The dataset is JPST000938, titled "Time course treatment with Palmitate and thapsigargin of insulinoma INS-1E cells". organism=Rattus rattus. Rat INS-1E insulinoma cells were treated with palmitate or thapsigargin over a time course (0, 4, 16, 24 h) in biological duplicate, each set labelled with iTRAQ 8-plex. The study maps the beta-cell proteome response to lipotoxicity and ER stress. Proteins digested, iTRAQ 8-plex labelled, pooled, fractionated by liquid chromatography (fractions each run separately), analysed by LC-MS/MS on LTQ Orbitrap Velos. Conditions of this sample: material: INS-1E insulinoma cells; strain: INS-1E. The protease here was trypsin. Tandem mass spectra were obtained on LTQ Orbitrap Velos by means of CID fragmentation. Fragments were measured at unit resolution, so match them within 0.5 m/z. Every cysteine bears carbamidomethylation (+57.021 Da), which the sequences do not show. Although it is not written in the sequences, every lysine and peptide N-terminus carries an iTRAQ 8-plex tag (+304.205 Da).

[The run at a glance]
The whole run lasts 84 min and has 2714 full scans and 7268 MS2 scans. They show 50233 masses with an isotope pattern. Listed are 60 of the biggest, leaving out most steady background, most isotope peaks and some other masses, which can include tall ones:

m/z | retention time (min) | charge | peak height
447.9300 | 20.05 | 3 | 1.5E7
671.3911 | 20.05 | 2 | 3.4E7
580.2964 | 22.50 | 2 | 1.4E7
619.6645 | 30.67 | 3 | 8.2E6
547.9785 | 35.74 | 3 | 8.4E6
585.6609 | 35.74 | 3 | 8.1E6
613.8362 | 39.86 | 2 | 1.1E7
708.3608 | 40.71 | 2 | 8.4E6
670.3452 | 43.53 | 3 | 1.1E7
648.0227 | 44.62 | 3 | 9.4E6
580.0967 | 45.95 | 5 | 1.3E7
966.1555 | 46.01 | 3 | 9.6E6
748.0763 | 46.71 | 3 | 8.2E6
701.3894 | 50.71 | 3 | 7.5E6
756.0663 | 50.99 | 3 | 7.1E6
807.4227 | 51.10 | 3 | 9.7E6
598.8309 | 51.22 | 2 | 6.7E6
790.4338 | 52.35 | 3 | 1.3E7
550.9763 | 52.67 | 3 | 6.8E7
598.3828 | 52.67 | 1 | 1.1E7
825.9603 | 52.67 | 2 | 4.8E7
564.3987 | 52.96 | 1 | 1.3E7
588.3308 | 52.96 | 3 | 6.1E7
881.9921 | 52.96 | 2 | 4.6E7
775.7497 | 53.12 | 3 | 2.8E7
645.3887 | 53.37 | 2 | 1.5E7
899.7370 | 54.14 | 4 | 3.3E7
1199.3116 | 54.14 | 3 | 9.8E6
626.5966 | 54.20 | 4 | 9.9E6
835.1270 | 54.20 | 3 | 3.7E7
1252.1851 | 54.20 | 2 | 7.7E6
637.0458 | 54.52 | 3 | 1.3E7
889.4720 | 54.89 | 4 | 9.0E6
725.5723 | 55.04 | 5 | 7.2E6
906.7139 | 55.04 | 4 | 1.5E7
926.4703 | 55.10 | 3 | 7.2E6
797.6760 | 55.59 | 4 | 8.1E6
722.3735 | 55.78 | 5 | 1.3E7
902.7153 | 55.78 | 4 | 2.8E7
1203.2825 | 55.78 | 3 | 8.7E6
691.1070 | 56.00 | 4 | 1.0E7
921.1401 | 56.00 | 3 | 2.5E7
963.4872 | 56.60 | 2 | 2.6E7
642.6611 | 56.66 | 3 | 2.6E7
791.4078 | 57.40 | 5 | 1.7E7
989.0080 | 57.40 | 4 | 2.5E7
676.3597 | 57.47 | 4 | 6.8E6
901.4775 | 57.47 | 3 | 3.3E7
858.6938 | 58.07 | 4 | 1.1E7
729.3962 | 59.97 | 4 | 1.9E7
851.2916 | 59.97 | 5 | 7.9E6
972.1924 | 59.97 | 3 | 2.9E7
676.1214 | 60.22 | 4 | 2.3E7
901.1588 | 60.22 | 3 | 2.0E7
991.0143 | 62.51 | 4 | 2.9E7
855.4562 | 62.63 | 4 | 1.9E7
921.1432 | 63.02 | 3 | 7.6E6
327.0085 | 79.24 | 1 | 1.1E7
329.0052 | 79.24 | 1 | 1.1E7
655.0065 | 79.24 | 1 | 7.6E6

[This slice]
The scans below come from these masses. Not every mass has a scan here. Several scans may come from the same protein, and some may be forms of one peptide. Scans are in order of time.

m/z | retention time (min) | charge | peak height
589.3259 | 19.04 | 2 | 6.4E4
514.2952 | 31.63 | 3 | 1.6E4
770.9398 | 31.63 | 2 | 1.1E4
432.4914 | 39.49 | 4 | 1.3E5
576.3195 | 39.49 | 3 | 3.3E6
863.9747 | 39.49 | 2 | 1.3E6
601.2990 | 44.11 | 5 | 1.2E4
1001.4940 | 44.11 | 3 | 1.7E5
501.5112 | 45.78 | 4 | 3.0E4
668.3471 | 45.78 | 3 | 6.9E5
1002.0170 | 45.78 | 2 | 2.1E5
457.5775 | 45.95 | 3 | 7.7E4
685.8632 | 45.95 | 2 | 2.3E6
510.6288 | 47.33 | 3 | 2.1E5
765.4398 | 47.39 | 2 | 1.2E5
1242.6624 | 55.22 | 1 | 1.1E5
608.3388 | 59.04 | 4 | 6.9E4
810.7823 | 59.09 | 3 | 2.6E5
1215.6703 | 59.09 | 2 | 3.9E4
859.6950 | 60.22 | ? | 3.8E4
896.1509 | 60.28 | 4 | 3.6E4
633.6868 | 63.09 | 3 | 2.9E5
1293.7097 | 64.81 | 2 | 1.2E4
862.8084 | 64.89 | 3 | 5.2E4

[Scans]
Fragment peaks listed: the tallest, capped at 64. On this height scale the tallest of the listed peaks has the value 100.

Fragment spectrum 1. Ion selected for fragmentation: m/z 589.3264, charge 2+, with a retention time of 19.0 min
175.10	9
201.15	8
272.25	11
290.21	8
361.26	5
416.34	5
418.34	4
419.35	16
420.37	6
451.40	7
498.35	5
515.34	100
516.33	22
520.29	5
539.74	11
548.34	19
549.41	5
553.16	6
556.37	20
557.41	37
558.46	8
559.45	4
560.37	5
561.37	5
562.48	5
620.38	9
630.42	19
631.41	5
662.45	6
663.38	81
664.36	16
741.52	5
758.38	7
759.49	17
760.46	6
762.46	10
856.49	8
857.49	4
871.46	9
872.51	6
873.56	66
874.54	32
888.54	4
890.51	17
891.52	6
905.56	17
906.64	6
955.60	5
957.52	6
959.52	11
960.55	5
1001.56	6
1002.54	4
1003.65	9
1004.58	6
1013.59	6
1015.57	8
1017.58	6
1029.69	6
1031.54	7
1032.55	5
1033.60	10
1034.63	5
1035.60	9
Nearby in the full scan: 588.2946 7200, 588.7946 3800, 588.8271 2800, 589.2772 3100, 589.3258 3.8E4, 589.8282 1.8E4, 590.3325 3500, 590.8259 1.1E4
Peptide: NEDVQLR
Est. probability: 99%
From: Protein phosphatase 2 scaffold subunit A alpha (Ppp2r1a, A0ABK0M661, Rattus norvegicus)
Peak annotations: 175.10 = y(1), 416.34 = y(3), 515.34 = y(4), 630.42 = y(5), 759.49 = y(6), 419.35 = b(1), 548.34 = b(2), 663.38 = b(3), 762.46 = b(4), 890.51 = b(5), 1003.65 = b(6), 498.35 = y(4)-NH3, 741.52 = y(6)-H2O, 873.56 = b(5)-NH3, 520.29 = a(2), 420.37 = b(1) isotope, 516.33 = y(4) isotope, 549.41 = b(2) isotope, 631.41 = y(5) isotope, 664.36 = b(3) isotope, 760.46 = y(6) isotope, 874.54 = b(5)-NH3 isotope, 891.52 = b(5) isotope, 1004.58 = b(6) isotope

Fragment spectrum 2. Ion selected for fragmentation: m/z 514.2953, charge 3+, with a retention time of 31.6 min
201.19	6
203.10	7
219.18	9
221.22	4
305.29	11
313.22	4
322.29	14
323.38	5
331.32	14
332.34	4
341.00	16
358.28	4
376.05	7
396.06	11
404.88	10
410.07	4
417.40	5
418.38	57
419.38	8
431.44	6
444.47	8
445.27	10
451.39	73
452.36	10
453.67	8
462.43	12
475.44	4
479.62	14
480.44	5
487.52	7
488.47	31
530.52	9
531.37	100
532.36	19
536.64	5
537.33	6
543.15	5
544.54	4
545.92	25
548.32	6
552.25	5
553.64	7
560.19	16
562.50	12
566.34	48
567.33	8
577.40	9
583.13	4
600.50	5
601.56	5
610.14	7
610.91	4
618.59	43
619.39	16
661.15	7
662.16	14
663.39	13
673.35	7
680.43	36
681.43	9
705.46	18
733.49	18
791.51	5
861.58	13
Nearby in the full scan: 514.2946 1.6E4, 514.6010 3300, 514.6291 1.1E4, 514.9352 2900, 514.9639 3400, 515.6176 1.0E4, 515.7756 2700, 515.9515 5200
Peptide: LISDQNDK
Est. probability: 99%
From: Lamin B2 (Lmnb2, D3ZLC1, Rattus norvegicus)
Peak annotations: 451.39 = y(1), 566.34 = y(2), 680.43 = y(3), 341.00 = y(3) 2+, 404.88 = y(4) 2+, 462.43 = y(5) 2+, 562.50 = y(7) 2+, 418.38 = b(1), 531.37 = b(2), 618.59 = b(3), 733.49 = b(4), 861.58 = b(5), 431.44 = b(5) 2+, 488.47 = b(6) 2+, 545.92 = b(7) 2+, 791.51 = y(4)-NH3, 600.50 = b(3)-H2O, 358.28 = b(4)-H2O 2+, 419.38 = b(1) isotope, 452.36 = y(1) isotope, 532.36 = b(2) isotope, 567.33 = y(2) isotope, 619.39 = b(3) isotope, 681.43 = y(3) isotope

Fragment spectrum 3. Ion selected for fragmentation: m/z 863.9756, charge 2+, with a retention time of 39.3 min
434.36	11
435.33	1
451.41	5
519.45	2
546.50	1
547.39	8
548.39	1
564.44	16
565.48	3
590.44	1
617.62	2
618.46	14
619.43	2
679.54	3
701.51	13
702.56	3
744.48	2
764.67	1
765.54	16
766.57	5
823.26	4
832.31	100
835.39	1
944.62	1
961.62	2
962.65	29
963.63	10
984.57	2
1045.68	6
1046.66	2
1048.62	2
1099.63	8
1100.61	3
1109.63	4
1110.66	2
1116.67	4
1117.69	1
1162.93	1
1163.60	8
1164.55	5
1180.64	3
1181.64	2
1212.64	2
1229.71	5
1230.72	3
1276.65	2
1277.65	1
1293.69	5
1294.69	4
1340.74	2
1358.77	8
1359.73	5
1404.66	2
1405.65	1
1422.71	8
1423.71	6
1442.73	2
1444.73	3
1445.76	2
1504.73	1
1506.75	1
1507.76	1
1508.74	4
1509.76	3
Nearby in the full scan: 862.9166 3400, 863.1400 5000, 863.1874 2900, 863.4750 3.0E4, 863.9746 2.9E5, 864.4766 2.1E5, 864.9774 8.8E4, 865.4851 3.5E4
Peptide: ELAM(ox)PGEDLK
Est. probability: 99%
From: Elongation factor Tu, mitochondrial (Tufm, P85834, Rattus norvegicus)
Peak annotations: 451.41 = y(1), 564.44 = y(2), 679.54 = y(3), 962.65 = y(6), 1109.63 = y(7), 1180.64 = y(8), 1293.69 = y(9), 434.36 = b(1), 547.39 = b(2), 618.46 = b(3), 765.54 = b(4), 1048.62 = b(7), 1163.60 = b(8), 435.33 = b(1) isotope, 548.39 = b(2) isotope, 565.48 = y(2) isotope, 619.43 = b(3) isotope, 766.57 = b(4) isotope, 963.63 = y(6) isotope, 1110.66 = y(7) isotope, 1164.55 = b(8) isotope, 1181.64 = y(8) isotope, 1294.69 = y(9) isotope

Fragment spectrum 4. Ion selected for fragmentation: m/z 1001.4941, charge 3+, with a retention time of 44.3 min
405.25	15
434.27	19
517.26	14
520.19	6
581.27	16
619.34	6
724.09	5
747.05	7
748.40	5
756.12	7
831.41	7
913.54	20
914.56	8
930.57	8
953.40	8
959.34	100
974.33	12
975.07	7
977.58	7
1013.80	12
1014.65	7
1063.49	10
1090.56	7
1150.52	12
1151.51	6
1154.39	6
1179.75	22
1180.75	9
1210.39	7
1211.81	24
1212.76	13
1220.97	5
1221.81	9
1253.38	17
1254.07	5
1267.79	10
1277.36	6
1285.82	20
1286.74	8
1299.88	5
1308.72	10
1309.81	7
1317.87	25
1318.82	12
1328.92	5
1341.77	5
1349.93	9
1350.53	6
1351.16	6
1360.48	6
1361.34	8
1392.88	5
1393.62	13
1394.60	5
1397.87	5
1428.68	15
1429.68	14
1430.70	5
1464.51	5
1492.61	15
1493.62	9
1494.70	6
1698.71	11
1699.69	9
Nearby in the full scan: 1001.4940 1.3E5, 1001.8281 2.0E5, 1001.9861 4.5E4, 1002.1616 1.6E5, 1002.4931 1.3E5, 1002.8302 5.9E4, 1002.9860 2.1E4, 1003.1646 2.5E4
Peptide: EM(ox)PPSDKTPLQCVM(ox)EVDTER
Est. probability: 99%
From: ATP binding cassette subfamily F member 2 (Abcf2, A0A096MIV5, Rattus norvegicus)
Peak annotations: 405.25 = y(3), 520.19 = y(4), 619.34 = y(5), 748.40 = y(6), 1154.39 = y(9), 1492.61 = y(12), 747.05 = y(12) 2+, 1013.80 = y(14) 2+, 1211.81 = y(18) 2+, 434.27 = b(1), 581.27 = b(2), 977.58 = b(6), 756.12 = b(8) 2+, 1299.88 = b(17) 2+, 1349.93 = b(18) 2+, 959.34 = b(6)-H2O, 1493.62 = y(12) isotope

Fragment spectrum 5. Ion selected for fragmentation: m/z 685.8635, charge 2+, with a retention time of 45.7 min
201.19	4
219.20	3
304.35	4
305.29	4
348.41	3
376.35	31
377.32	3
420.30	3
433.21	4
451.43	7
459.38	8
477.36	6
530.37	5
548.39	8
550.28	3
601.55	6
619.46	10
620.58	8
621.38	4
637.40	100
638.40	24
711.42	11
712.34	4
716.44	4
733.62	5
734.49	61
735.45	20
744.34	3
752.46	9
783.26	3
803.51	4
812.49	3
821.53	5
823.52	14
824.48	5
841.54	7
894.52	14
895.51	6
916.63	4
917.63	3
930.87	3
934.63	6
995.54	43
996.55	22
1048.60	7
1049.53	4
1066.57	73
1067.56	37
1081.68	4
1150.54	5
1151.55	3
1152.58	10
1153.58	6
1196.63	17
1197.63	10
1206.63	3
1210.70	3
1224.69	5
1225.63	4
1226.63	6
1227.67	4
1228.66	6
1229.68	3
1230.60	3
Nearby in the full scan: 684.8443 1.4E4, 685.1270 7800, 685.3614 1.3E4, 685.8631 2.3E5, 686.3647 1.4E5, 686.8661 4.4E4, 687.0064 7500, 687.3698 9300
Peptide: ATAADSLFDR
Est. probability: 99%
From: DENN domain containing 4C (Dennd4c, A0ABK0L1E9, Rattus norvegicus)
Peak annotations: 550.28 = y(4), 637.40 = y(5), 752.46 = y(6), 823.52 = y(7), 894.52 = y(8), 995.54 = y(9), 376.35 = b(1), 477.36 = b(2), 548.39 = b(3), 619.46 = b(4), 734.49 = b(5), 821.53 = b(6), 934.63 = b(7), 1081.68 = b(8), 1196.63 = b(9), 420.30 = y(3)-NH3, 459.38 = b(2)-H2O, 530.37 = b(3)-H2O, 601.55 = b(4)-H2O, 716.44 = b(5)-H2O, 803.51 = b(6)-H2O, 916.63 = b(7)-H2O, 348.41 = a(1), 377.32 = b(1) isotope, 638.40 = y(5) isotope, 824.48 = y(7) isotope, 895.51 = y(8) isotope, 917.63 = b(7)-H2O isotope, 996.55 = y(9) isotope, 1197.63 = b(9) isotope

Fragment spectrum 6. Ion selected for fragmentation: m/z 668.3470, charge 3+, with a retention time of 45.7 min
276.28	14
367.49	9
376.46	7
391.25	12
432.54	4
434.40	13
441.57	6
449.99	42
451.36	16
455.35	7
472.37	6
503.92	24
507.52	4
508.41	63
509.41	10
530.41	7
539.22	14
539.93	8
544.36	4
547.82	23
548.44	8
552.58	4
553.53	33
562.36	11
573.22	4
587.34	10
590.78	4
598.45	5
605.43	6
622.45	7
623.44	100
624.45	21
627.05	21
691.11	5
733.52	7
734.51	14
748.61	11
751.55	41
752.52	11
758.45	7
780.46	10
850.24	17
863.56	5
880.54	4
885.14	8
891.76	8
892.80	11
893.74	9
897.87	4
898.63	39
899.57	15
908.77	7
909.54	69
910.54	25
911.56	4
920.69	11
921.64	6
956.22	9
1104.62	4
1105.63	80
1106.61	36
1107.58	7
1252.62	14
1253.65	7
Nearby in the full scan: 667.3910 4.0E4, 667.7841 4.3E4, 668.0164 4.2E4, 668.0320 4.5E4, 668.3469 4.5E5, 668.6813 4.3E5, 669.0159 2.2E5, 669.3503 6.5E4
Peptide: EQW(diox)EPVFQDGK
Est. probability: 90%
From: Protein FRG1 (Frg1, A0A8I6AQH1, Rattus norvegicus)
Peak annotations: 451.36 = y(1), 508.41 = y(2), 623.44 = y(3), 751.55 = y(4), 376.46 = y(4) 2+, 898.63 = y(5), 449.99 = y(5) 2+, 547.82 = y(7) 2+, 562.36 = b(2), 780.46 = b(3), 909.54 = b(4), 503.92 = b(5) 2+, 1105.63 = b(6), 553.53 = b(6) 2+, 1252.62 = b(7), 627.05 = b(7) 2+, 691.11 = b(8) 2+, 748.61 = b(9) 2+, 605.43 = y(3)-H2O, 733.52 = y(4)-H2O, 734.51 = y(4)-NH3, 880.54 = y(5)-H2O, 434.40 = b(1) or y(1)-NH3, 509.41 = y(2) isotope, 624.45 = y(3) isotope, 752.52 = y(4) isotope, 899.57 = y(5) isotope, 910.54 = b(4) isotope, 1106.61 = b(6) isotope, 1253.65 = b(7) isotope

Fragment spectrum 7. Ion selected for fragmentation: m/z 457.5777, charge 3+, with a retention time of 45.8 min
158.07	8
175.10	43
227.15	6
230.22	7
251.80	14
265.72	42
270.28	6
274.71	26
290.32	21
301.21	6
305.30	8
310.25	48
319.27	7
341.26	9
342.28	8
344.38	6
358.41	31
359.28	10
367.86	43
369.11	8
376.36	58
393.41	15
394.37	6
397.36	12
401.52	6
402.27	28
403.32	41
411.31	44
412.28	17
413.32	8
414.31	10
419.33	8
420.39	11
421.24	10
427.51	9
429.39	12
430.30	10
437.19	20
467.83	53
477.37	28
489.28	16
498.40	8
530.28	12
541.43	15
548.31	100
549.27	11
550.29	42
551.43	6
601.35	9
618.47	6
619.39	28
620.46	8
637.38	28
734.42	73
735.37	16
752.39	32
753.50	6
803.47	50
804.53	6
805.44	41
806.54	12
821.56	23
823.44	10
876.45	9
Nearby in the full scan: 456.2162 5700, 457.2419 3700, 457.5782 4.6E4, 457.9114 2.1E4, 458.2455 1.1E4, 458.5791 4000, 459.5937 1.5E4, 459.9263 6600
Same neutral mass as scan 5, in a different charge state and at about the same time. The peaks in common include scan 5's b(3), b(4), b(5), b(6), y(4), y(5), y(6) and y(7).
Peptide: ATAADSLFDR
Est. probability: 99%
From: DENN domain containing 4C (Dennd4c, A0ABK0L1E9, Rattus norvegicus)
Peak annotations: 175.10 = y(1), 437.19 = y(3), 550.29 = y(4), 637.38 = y(5), 319.27 = y(5) 2+, 752.39 = y(6), 823.44 = y(7), 498.40 = y(9) 2+, 376.36 = b(1), 477.37 = b(2), 548.31 = b(3), 619.39 = b(4), 734.42 = b(5), 367.86 = b(5) 2+, 821.56 = b(6), 411.31 = b(6) 2+, 467.83 = b(7) 2+, 541.43 = b(8) 2+, 158.07 = y(1)-NH3, 419.33 = y(3)-H2O, 876.45 = y(8)-H2O, 489.28 = y(9)-H2O 2+, 530.28 = b(3)-H2O, 601.35 = b(4)-H2O, 803.47 = b(6)-H2O, 402.27 = b(6)-H2O 2+, 310.25 = b(4) 2+ or y(5)-H2O 2+, 549.27 = b(3) isotope, 551.43 = y(4) isotope, 620.46 = b(4) isotope, 735.37 = b(5) isotope, 753.50 = y(6) isotope, 804.53 = b(6)-H2O isotope

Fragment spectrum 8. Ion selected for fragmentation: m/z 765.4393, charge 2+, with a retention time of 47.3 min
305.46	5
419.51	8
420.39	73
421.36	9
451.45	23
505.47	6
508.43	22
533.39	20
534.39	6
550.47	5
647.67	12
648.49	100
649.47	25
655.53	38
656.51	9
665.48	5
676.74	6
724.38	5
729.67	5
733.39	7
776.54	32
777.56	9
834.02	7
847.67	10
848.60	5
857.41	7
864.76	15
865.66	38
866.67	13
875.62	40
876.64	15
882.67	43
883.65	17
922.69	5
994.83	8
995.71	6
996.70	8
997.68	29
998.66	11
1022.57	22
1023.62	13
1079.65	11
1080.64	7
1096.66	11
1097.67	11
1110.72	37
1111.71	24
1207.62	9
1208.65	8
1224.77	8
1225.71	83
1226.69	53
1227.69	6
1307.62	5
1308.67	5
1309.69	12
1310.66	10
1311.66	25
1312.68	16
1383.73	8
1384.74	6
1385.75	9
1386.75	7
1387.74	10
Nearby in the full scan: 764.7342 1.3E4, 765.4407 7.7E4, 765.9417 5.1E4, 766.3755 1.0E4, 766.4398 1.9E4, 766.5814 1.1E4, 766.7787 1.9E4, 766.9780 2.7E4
Peptide: DIDQVFGK
Est. probability: 99%
From: DNA-binding protein SMUBP-2 (Ighmbp2, Q9EQN5, Rattus norvegicus)
Peak annotations: 451.45 = y(1), 508.43 = y(2), 655.53 = y(3), 882.67 = y(5), 997.68 = y(6), 1110.72 = y(7), 420.39 = b(1), 533.39 = b(2), 648.49 = b(3), 776.54 = b(4), 875.62 = b(5), 1022.57 = b(6), 1079.65 = b(7), 865.66 = y(5)-NH3, 505.47 = a(2), 421.36 = b(1) isotope, 534.39 = b(2) isotope, 649.47 = b(3) isotope, 656.51 = y(3) isotope, 777.56 = b(4) isotope, 866.67 = y(5)-NH3 isotope, 876.64 = b(5) isotope, 883.65 = y(5) isotope, 998.66 = y(6) isotope, 1023.62 = b(6) isotope, 1080.64 = b(7) isotope, 1111.71 = y(7) isotope

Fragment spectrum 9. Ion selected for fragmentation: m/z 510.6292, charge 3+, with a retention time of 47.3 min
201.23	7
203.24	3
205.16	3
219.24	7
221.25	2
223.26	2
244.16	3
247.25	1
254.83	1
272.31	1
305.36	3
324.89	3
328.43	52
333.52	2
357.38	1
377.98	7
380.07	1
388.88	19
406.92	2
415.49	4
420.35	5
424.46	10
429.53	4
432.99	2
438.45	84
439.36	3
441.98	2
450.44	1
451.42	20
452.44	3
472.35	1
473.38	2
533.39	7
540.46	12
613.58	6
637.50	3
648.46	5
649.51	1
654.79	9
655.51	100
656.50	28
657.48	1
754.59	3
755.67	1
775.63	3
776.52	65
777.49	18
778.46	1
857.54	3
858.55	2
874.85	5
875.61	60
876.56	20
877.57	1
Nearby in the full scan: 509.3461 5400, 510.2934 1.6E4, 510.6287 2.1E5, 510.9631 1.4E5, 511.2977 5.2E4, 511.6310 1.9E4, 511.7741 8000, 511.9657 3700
The same neutral mass as scan 8, at another charge and at about the same time. The peaks in common include that scan's b(1), b(2), b(3), b(4), b(5), y(1) and y(3).
Peptide: DIDQVFGK
Est. probability: 99%
From: DNA-binding protein SMUBP-2 (Ighmbp2, Q9EQN5, Rattus norvegicus)
Peak annotations: 451.42 = y(1), 655.51 = y(3), 328.43 = y(3) 2+, 754.59 = y(4), 377.98 = y(4) 2+, 420.35 = b(1), 533.39 = b(2), 648.46 = b(3), 776.52 = b(4), 388.88 = b(4) 2+, 875.61 = b(5), 438.45 = b(5) 2+, 540.46 = b(7) 2+, 637.50 = y(3)-H2O, 857.54 = b(5)-H2O, 452.44 = y(1) isotope, 649.51 = b(3) isotope, 656.50 = y(3) isotope, 755.67 = y(4) isotope, 777.49 = b(4) isotope, 876.56 = b(5) isotope

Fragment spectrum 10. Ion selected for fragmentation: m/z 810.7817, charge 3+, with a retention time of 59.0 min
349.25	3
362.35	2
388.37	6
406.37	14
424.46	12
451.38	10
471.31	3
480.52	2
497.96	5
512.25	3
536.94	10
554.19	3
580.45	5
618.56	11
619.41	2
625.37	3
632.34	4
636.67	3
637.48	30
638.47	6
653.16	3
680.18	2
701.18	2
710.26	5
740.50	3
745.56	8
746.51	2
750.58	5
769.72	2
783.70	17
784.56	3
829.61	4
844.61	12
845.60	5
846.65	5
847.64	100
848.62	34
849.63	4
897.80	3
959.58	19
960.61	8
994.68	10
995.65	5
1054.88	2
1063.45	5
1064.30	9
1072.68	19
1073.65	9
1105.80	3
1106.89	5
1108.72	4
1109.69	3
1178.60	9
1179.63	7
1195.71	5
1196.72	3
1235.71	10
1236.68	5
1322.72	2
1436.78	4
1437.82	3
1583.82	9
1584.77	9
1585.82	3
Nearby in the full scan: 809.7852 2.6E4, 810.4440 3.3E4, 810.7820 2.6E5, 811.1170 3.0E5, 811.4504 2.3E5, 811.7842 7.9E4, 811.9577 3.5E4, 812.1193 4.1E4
Peptide: TPEIVDLYSNFPIGEK
Est. probability: 99%
From: Cyclin-G-associated kinase (Gak, P97874, Rattus norvegicus)
Peak annotations: 451.38 = y(1), 580.45 = y(2), 637.48 = y(3), 750.58 = y(4), 847.64 = y(5), 424.46 = y(5) 2+, 994.68 = y(6), 497.96 = y(6) 2+, 1108.72 = y(7), 1195.71 = y(8), 680.18 = y(9) 2+, 406.37 = b(1), 632.34 = b(3), 745.56 = b(4), 844.61 = b(5), 959.58 = b(6), 1072.68 = b(7), 536.94 = b(7) 2+, 1235.71 = b(8), 618.56 = b(8) 2+, 1322.72 = b(9), 1436.78 = b(10), 1583.82 = b(11), 897.80 = b(13) 2+, 829.61 = y(5)-H2O, 783.70 = b(11)-H2O 2+, 638.47 = y(3) isotope, 746.51 = b(4) isotope, 845.60 = b(5) isotope, 848.62 = y(5) isotope, 960.61 = b(6) isotope, 995.65 = y(6) isotope, 1073.65 = b(7) isotope, 1109.69 = y(7) isotope, 1196.72 = y(8) isotope, 1236.68 = b(8) isotope, 1437.82 = b(10) isotope, 1584.77 = b(11) isotope

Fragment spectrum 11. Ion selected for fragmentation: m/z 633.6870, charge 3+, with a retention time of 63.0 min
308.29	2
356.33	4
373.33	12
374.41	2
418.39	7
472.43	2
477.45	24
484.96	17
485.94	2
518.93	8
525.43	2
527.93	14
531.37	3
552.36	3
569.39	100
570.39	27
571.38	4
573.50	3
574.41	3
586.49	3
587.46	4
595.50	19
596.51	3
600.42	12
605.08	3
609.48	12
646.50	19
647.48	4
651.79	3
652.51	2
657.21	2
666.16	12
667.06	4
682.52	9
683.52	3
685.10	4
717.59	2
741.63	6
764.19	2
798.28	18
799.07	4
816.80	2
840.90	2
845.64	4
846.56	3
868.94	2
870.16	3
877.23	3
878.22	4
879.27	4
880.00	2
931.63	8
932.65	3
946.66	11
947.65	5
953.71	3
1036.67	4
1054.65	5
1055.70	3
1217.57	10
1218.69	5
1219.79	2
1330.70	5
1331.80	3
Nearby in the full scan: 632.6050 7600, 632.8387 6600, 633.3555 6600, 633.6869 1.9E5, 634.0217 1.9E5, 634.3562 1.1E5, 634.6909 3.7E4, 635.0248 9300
Peptide: LLDAVDTYIPVPTR plus a sodium ion in place of a proton (+21.982 Da), site not determined
Est. probability: 90%
From: Elongation factor Tu, mitochondrial (Tufm, P85834, Rattus norvegicus)
Peak annotations: 373.33 = y(3), 472.43 = y(4), 569.39 = y(5), 682.52 = y(6), 845.64 = y(7), 946.66 = y(8), 685.10 = y(12) 2+, 741.63 = y(13) 2+, 418.39 = b(1), 531.37 = b(2), 646.50 = b(3), 717.59 = b(4), 953.71 = b(6), 477.45 = b(6) 2+, 1054.65 = b(7), 527.93 = b(7) 2+, 1217.57 = b(8), 609.48 = b(8) 2+, 1330.70 = b(9), 666.16 = b(9) 2+, 764.19 = b(11) 2+, 356.33 = y(3)-NH3, 552.36 = y(5)-NH3, 1036.67 = b(7)-H2O, 518.93 = b(7)-H2O 2+, 600.42 = b(8)-H2O 2+, 374.41 = y(3) isotope, 570.39 = y(5) isotope, 647.48 = b(3) isotope, 683.52 = y(6) isotope, 846.56 = y(7) isotope, 947.65 = y(8) isotope, 1055.70 = b(7) isotope, 1218.69 = b(8) isotope, 1331.80 = b(9) isotope

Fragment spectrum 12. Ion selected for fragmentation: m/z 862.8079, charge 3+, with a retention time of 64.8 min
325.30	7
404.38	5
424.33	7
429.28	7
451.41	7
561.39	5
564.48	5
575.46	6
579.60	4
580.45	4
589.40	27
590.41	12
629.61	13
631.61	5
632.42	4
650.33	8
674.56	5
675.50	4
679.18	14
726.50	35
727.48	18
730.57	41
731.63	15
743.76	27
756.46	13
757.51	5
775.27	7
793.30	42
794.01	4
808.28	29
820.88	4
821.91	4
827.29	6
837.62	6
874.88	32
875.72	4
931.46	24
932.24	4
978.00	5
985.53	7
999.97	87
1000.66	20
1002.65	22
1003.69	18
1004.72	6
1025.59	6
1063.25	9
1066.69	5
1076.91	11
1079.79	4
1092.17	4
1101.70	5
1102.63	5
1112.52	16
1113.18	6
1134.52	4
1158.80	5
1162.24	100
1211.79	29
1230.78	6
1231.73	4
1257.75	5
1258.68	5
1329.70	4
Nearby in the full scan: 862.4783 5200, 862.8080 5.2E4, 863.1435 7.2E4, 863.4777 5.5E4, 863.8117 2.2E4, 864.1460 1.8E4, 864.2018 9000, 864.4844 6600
Peptide: VQVVPESDVVEVYLHPGAVVF
Est. probability: 99%
From: Mitochondrial inner membrane m-AAA protease component paraplegin (Spg7, Q7TT47, Rattus norvegicus)
Peak annotations: 589.40 = y(6), 726.50 = y(7), 1002.65 = y(9), 1101.70 = y(10), 1230.78 = y(11), 1329.70 = y(12), 1092.17 = y(20) 2+, 404.38 = b(1), 631.61 = b(3), 730.57 = b(4), 1158.80 = b(8), 1257.75 = b(9), 629.61 = b(9) 2+, 679.18 = b(10) 2+, 743.76 = b(11) 2+, 793.30 = b(12) 2+, 874.88 = b(13) 2+, 931.46 = b(14) 2+, 999.97 = b(15) 2+, 1076.91 = b(17) 2+, 1112.52 = b(18) 2+, 1025.59 = b(7)-H2O, 590.41 = y(6) isotope, 727.48 = y(7) isotope, 731.63 = b(4) isotope, 1003.69 = y(9) isotope, 1231.73 = y(11) isotope, 1258.68 = b(9) isotope

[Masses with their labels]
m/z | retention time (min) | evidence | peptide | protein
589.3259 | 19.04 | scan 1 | NEDVQLR | Ppp2r1a
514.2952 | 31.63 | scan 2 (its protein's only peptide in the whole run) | LISDQNDK | Lmnb2 (rests on one peptide)
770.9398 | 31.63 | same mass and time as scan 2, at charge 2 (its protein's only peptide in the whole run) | LISDQNDK | Lmnb2 (rests on one peptide)
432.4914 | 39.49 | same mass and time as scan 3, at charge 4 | ELAM(ox)PGEDLK | Tufm
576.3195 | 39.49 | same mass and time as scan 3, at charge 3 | ELAM(ox)PGEDLK | Tufm
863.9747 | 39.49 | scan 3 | ELAM(ox)PGEDLK | Tufm
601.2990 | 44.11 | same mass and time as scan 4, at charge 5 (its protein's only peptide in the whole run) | EM(ox)PPSDKTPLQCVM(ox)EVDTER | Abcf2 (rests on one peptide)
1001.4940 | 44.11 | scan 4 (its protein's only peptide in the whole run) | EM(ox)PPSDKTPLQCVM(ox)EVDTER | Abcf2 (rests on one peptide)
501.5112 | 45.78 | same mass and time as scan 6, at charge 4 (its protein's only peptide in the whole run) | EQW(diox)EPVFQDGK | Frg1 (rests on one peptide)
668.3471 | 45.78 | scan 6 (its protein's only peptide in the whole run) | EQW(diox)EPVFQDGK | Frg1 (rests on one peptide)
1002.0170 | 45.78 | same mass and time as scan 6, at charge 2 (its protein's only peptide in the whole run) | EQW(diox)EPVFQDGK | Frg1 (rests on one peptide)
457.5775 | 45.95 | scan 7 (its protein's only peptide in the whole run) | ATAADSLFDR | Dennd4c (rests on one peptide)
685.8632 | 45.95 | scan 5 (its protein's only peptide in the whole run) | ATAADSLFDR | Dennd4c (rests on one peptide)
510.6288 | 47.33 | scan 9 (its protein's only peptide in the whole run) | DIDQVFGK | Ighmbp2 (rests on one peptide)
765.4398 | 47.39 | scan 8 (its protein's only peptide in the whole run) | DIDQVFGK | Ighmbp2 (rests on one peptide)
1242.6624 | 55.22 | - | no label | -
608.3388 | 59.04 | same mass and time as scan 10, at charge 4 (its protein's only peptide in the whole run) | TPEIVDLYSNFPIGEK | Gak (rests on one peptide)
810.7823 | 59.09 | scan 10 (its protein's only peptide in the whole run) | TPEIVDLYSNFPIGEK | Gak (rests on one peptide)
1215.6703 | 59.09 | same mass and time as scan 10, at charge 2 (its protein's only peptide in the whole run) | TPEIVDLYSNFPIGEK | Gak (rests on one peptide)
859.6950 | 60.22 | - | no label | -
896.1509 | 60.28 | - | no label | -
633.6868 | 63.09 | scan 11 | LLDAVDTYIPVPTR with a sodium ion in place of a proton (+21.982 Da); the site is not settled | Tufm
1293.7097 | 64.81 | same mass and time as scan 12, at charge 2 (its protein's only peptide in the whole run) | VQVVPESDVVEVYLHPGAVVF | Spg7 (rests on one peptide)
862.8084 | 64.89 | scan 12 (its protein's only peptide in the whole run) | VQVVPESDVVEVYLHPGAVVF | Spg7 (rests on one peptide)

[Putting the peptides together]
- Scans 3 and 11: 2 peptides of Elongation factor Tu, mitochondrial (Tufm, P85834, Rattus norvegicus). These scans cover residues 239-252 and 396-405 of its 452 residues.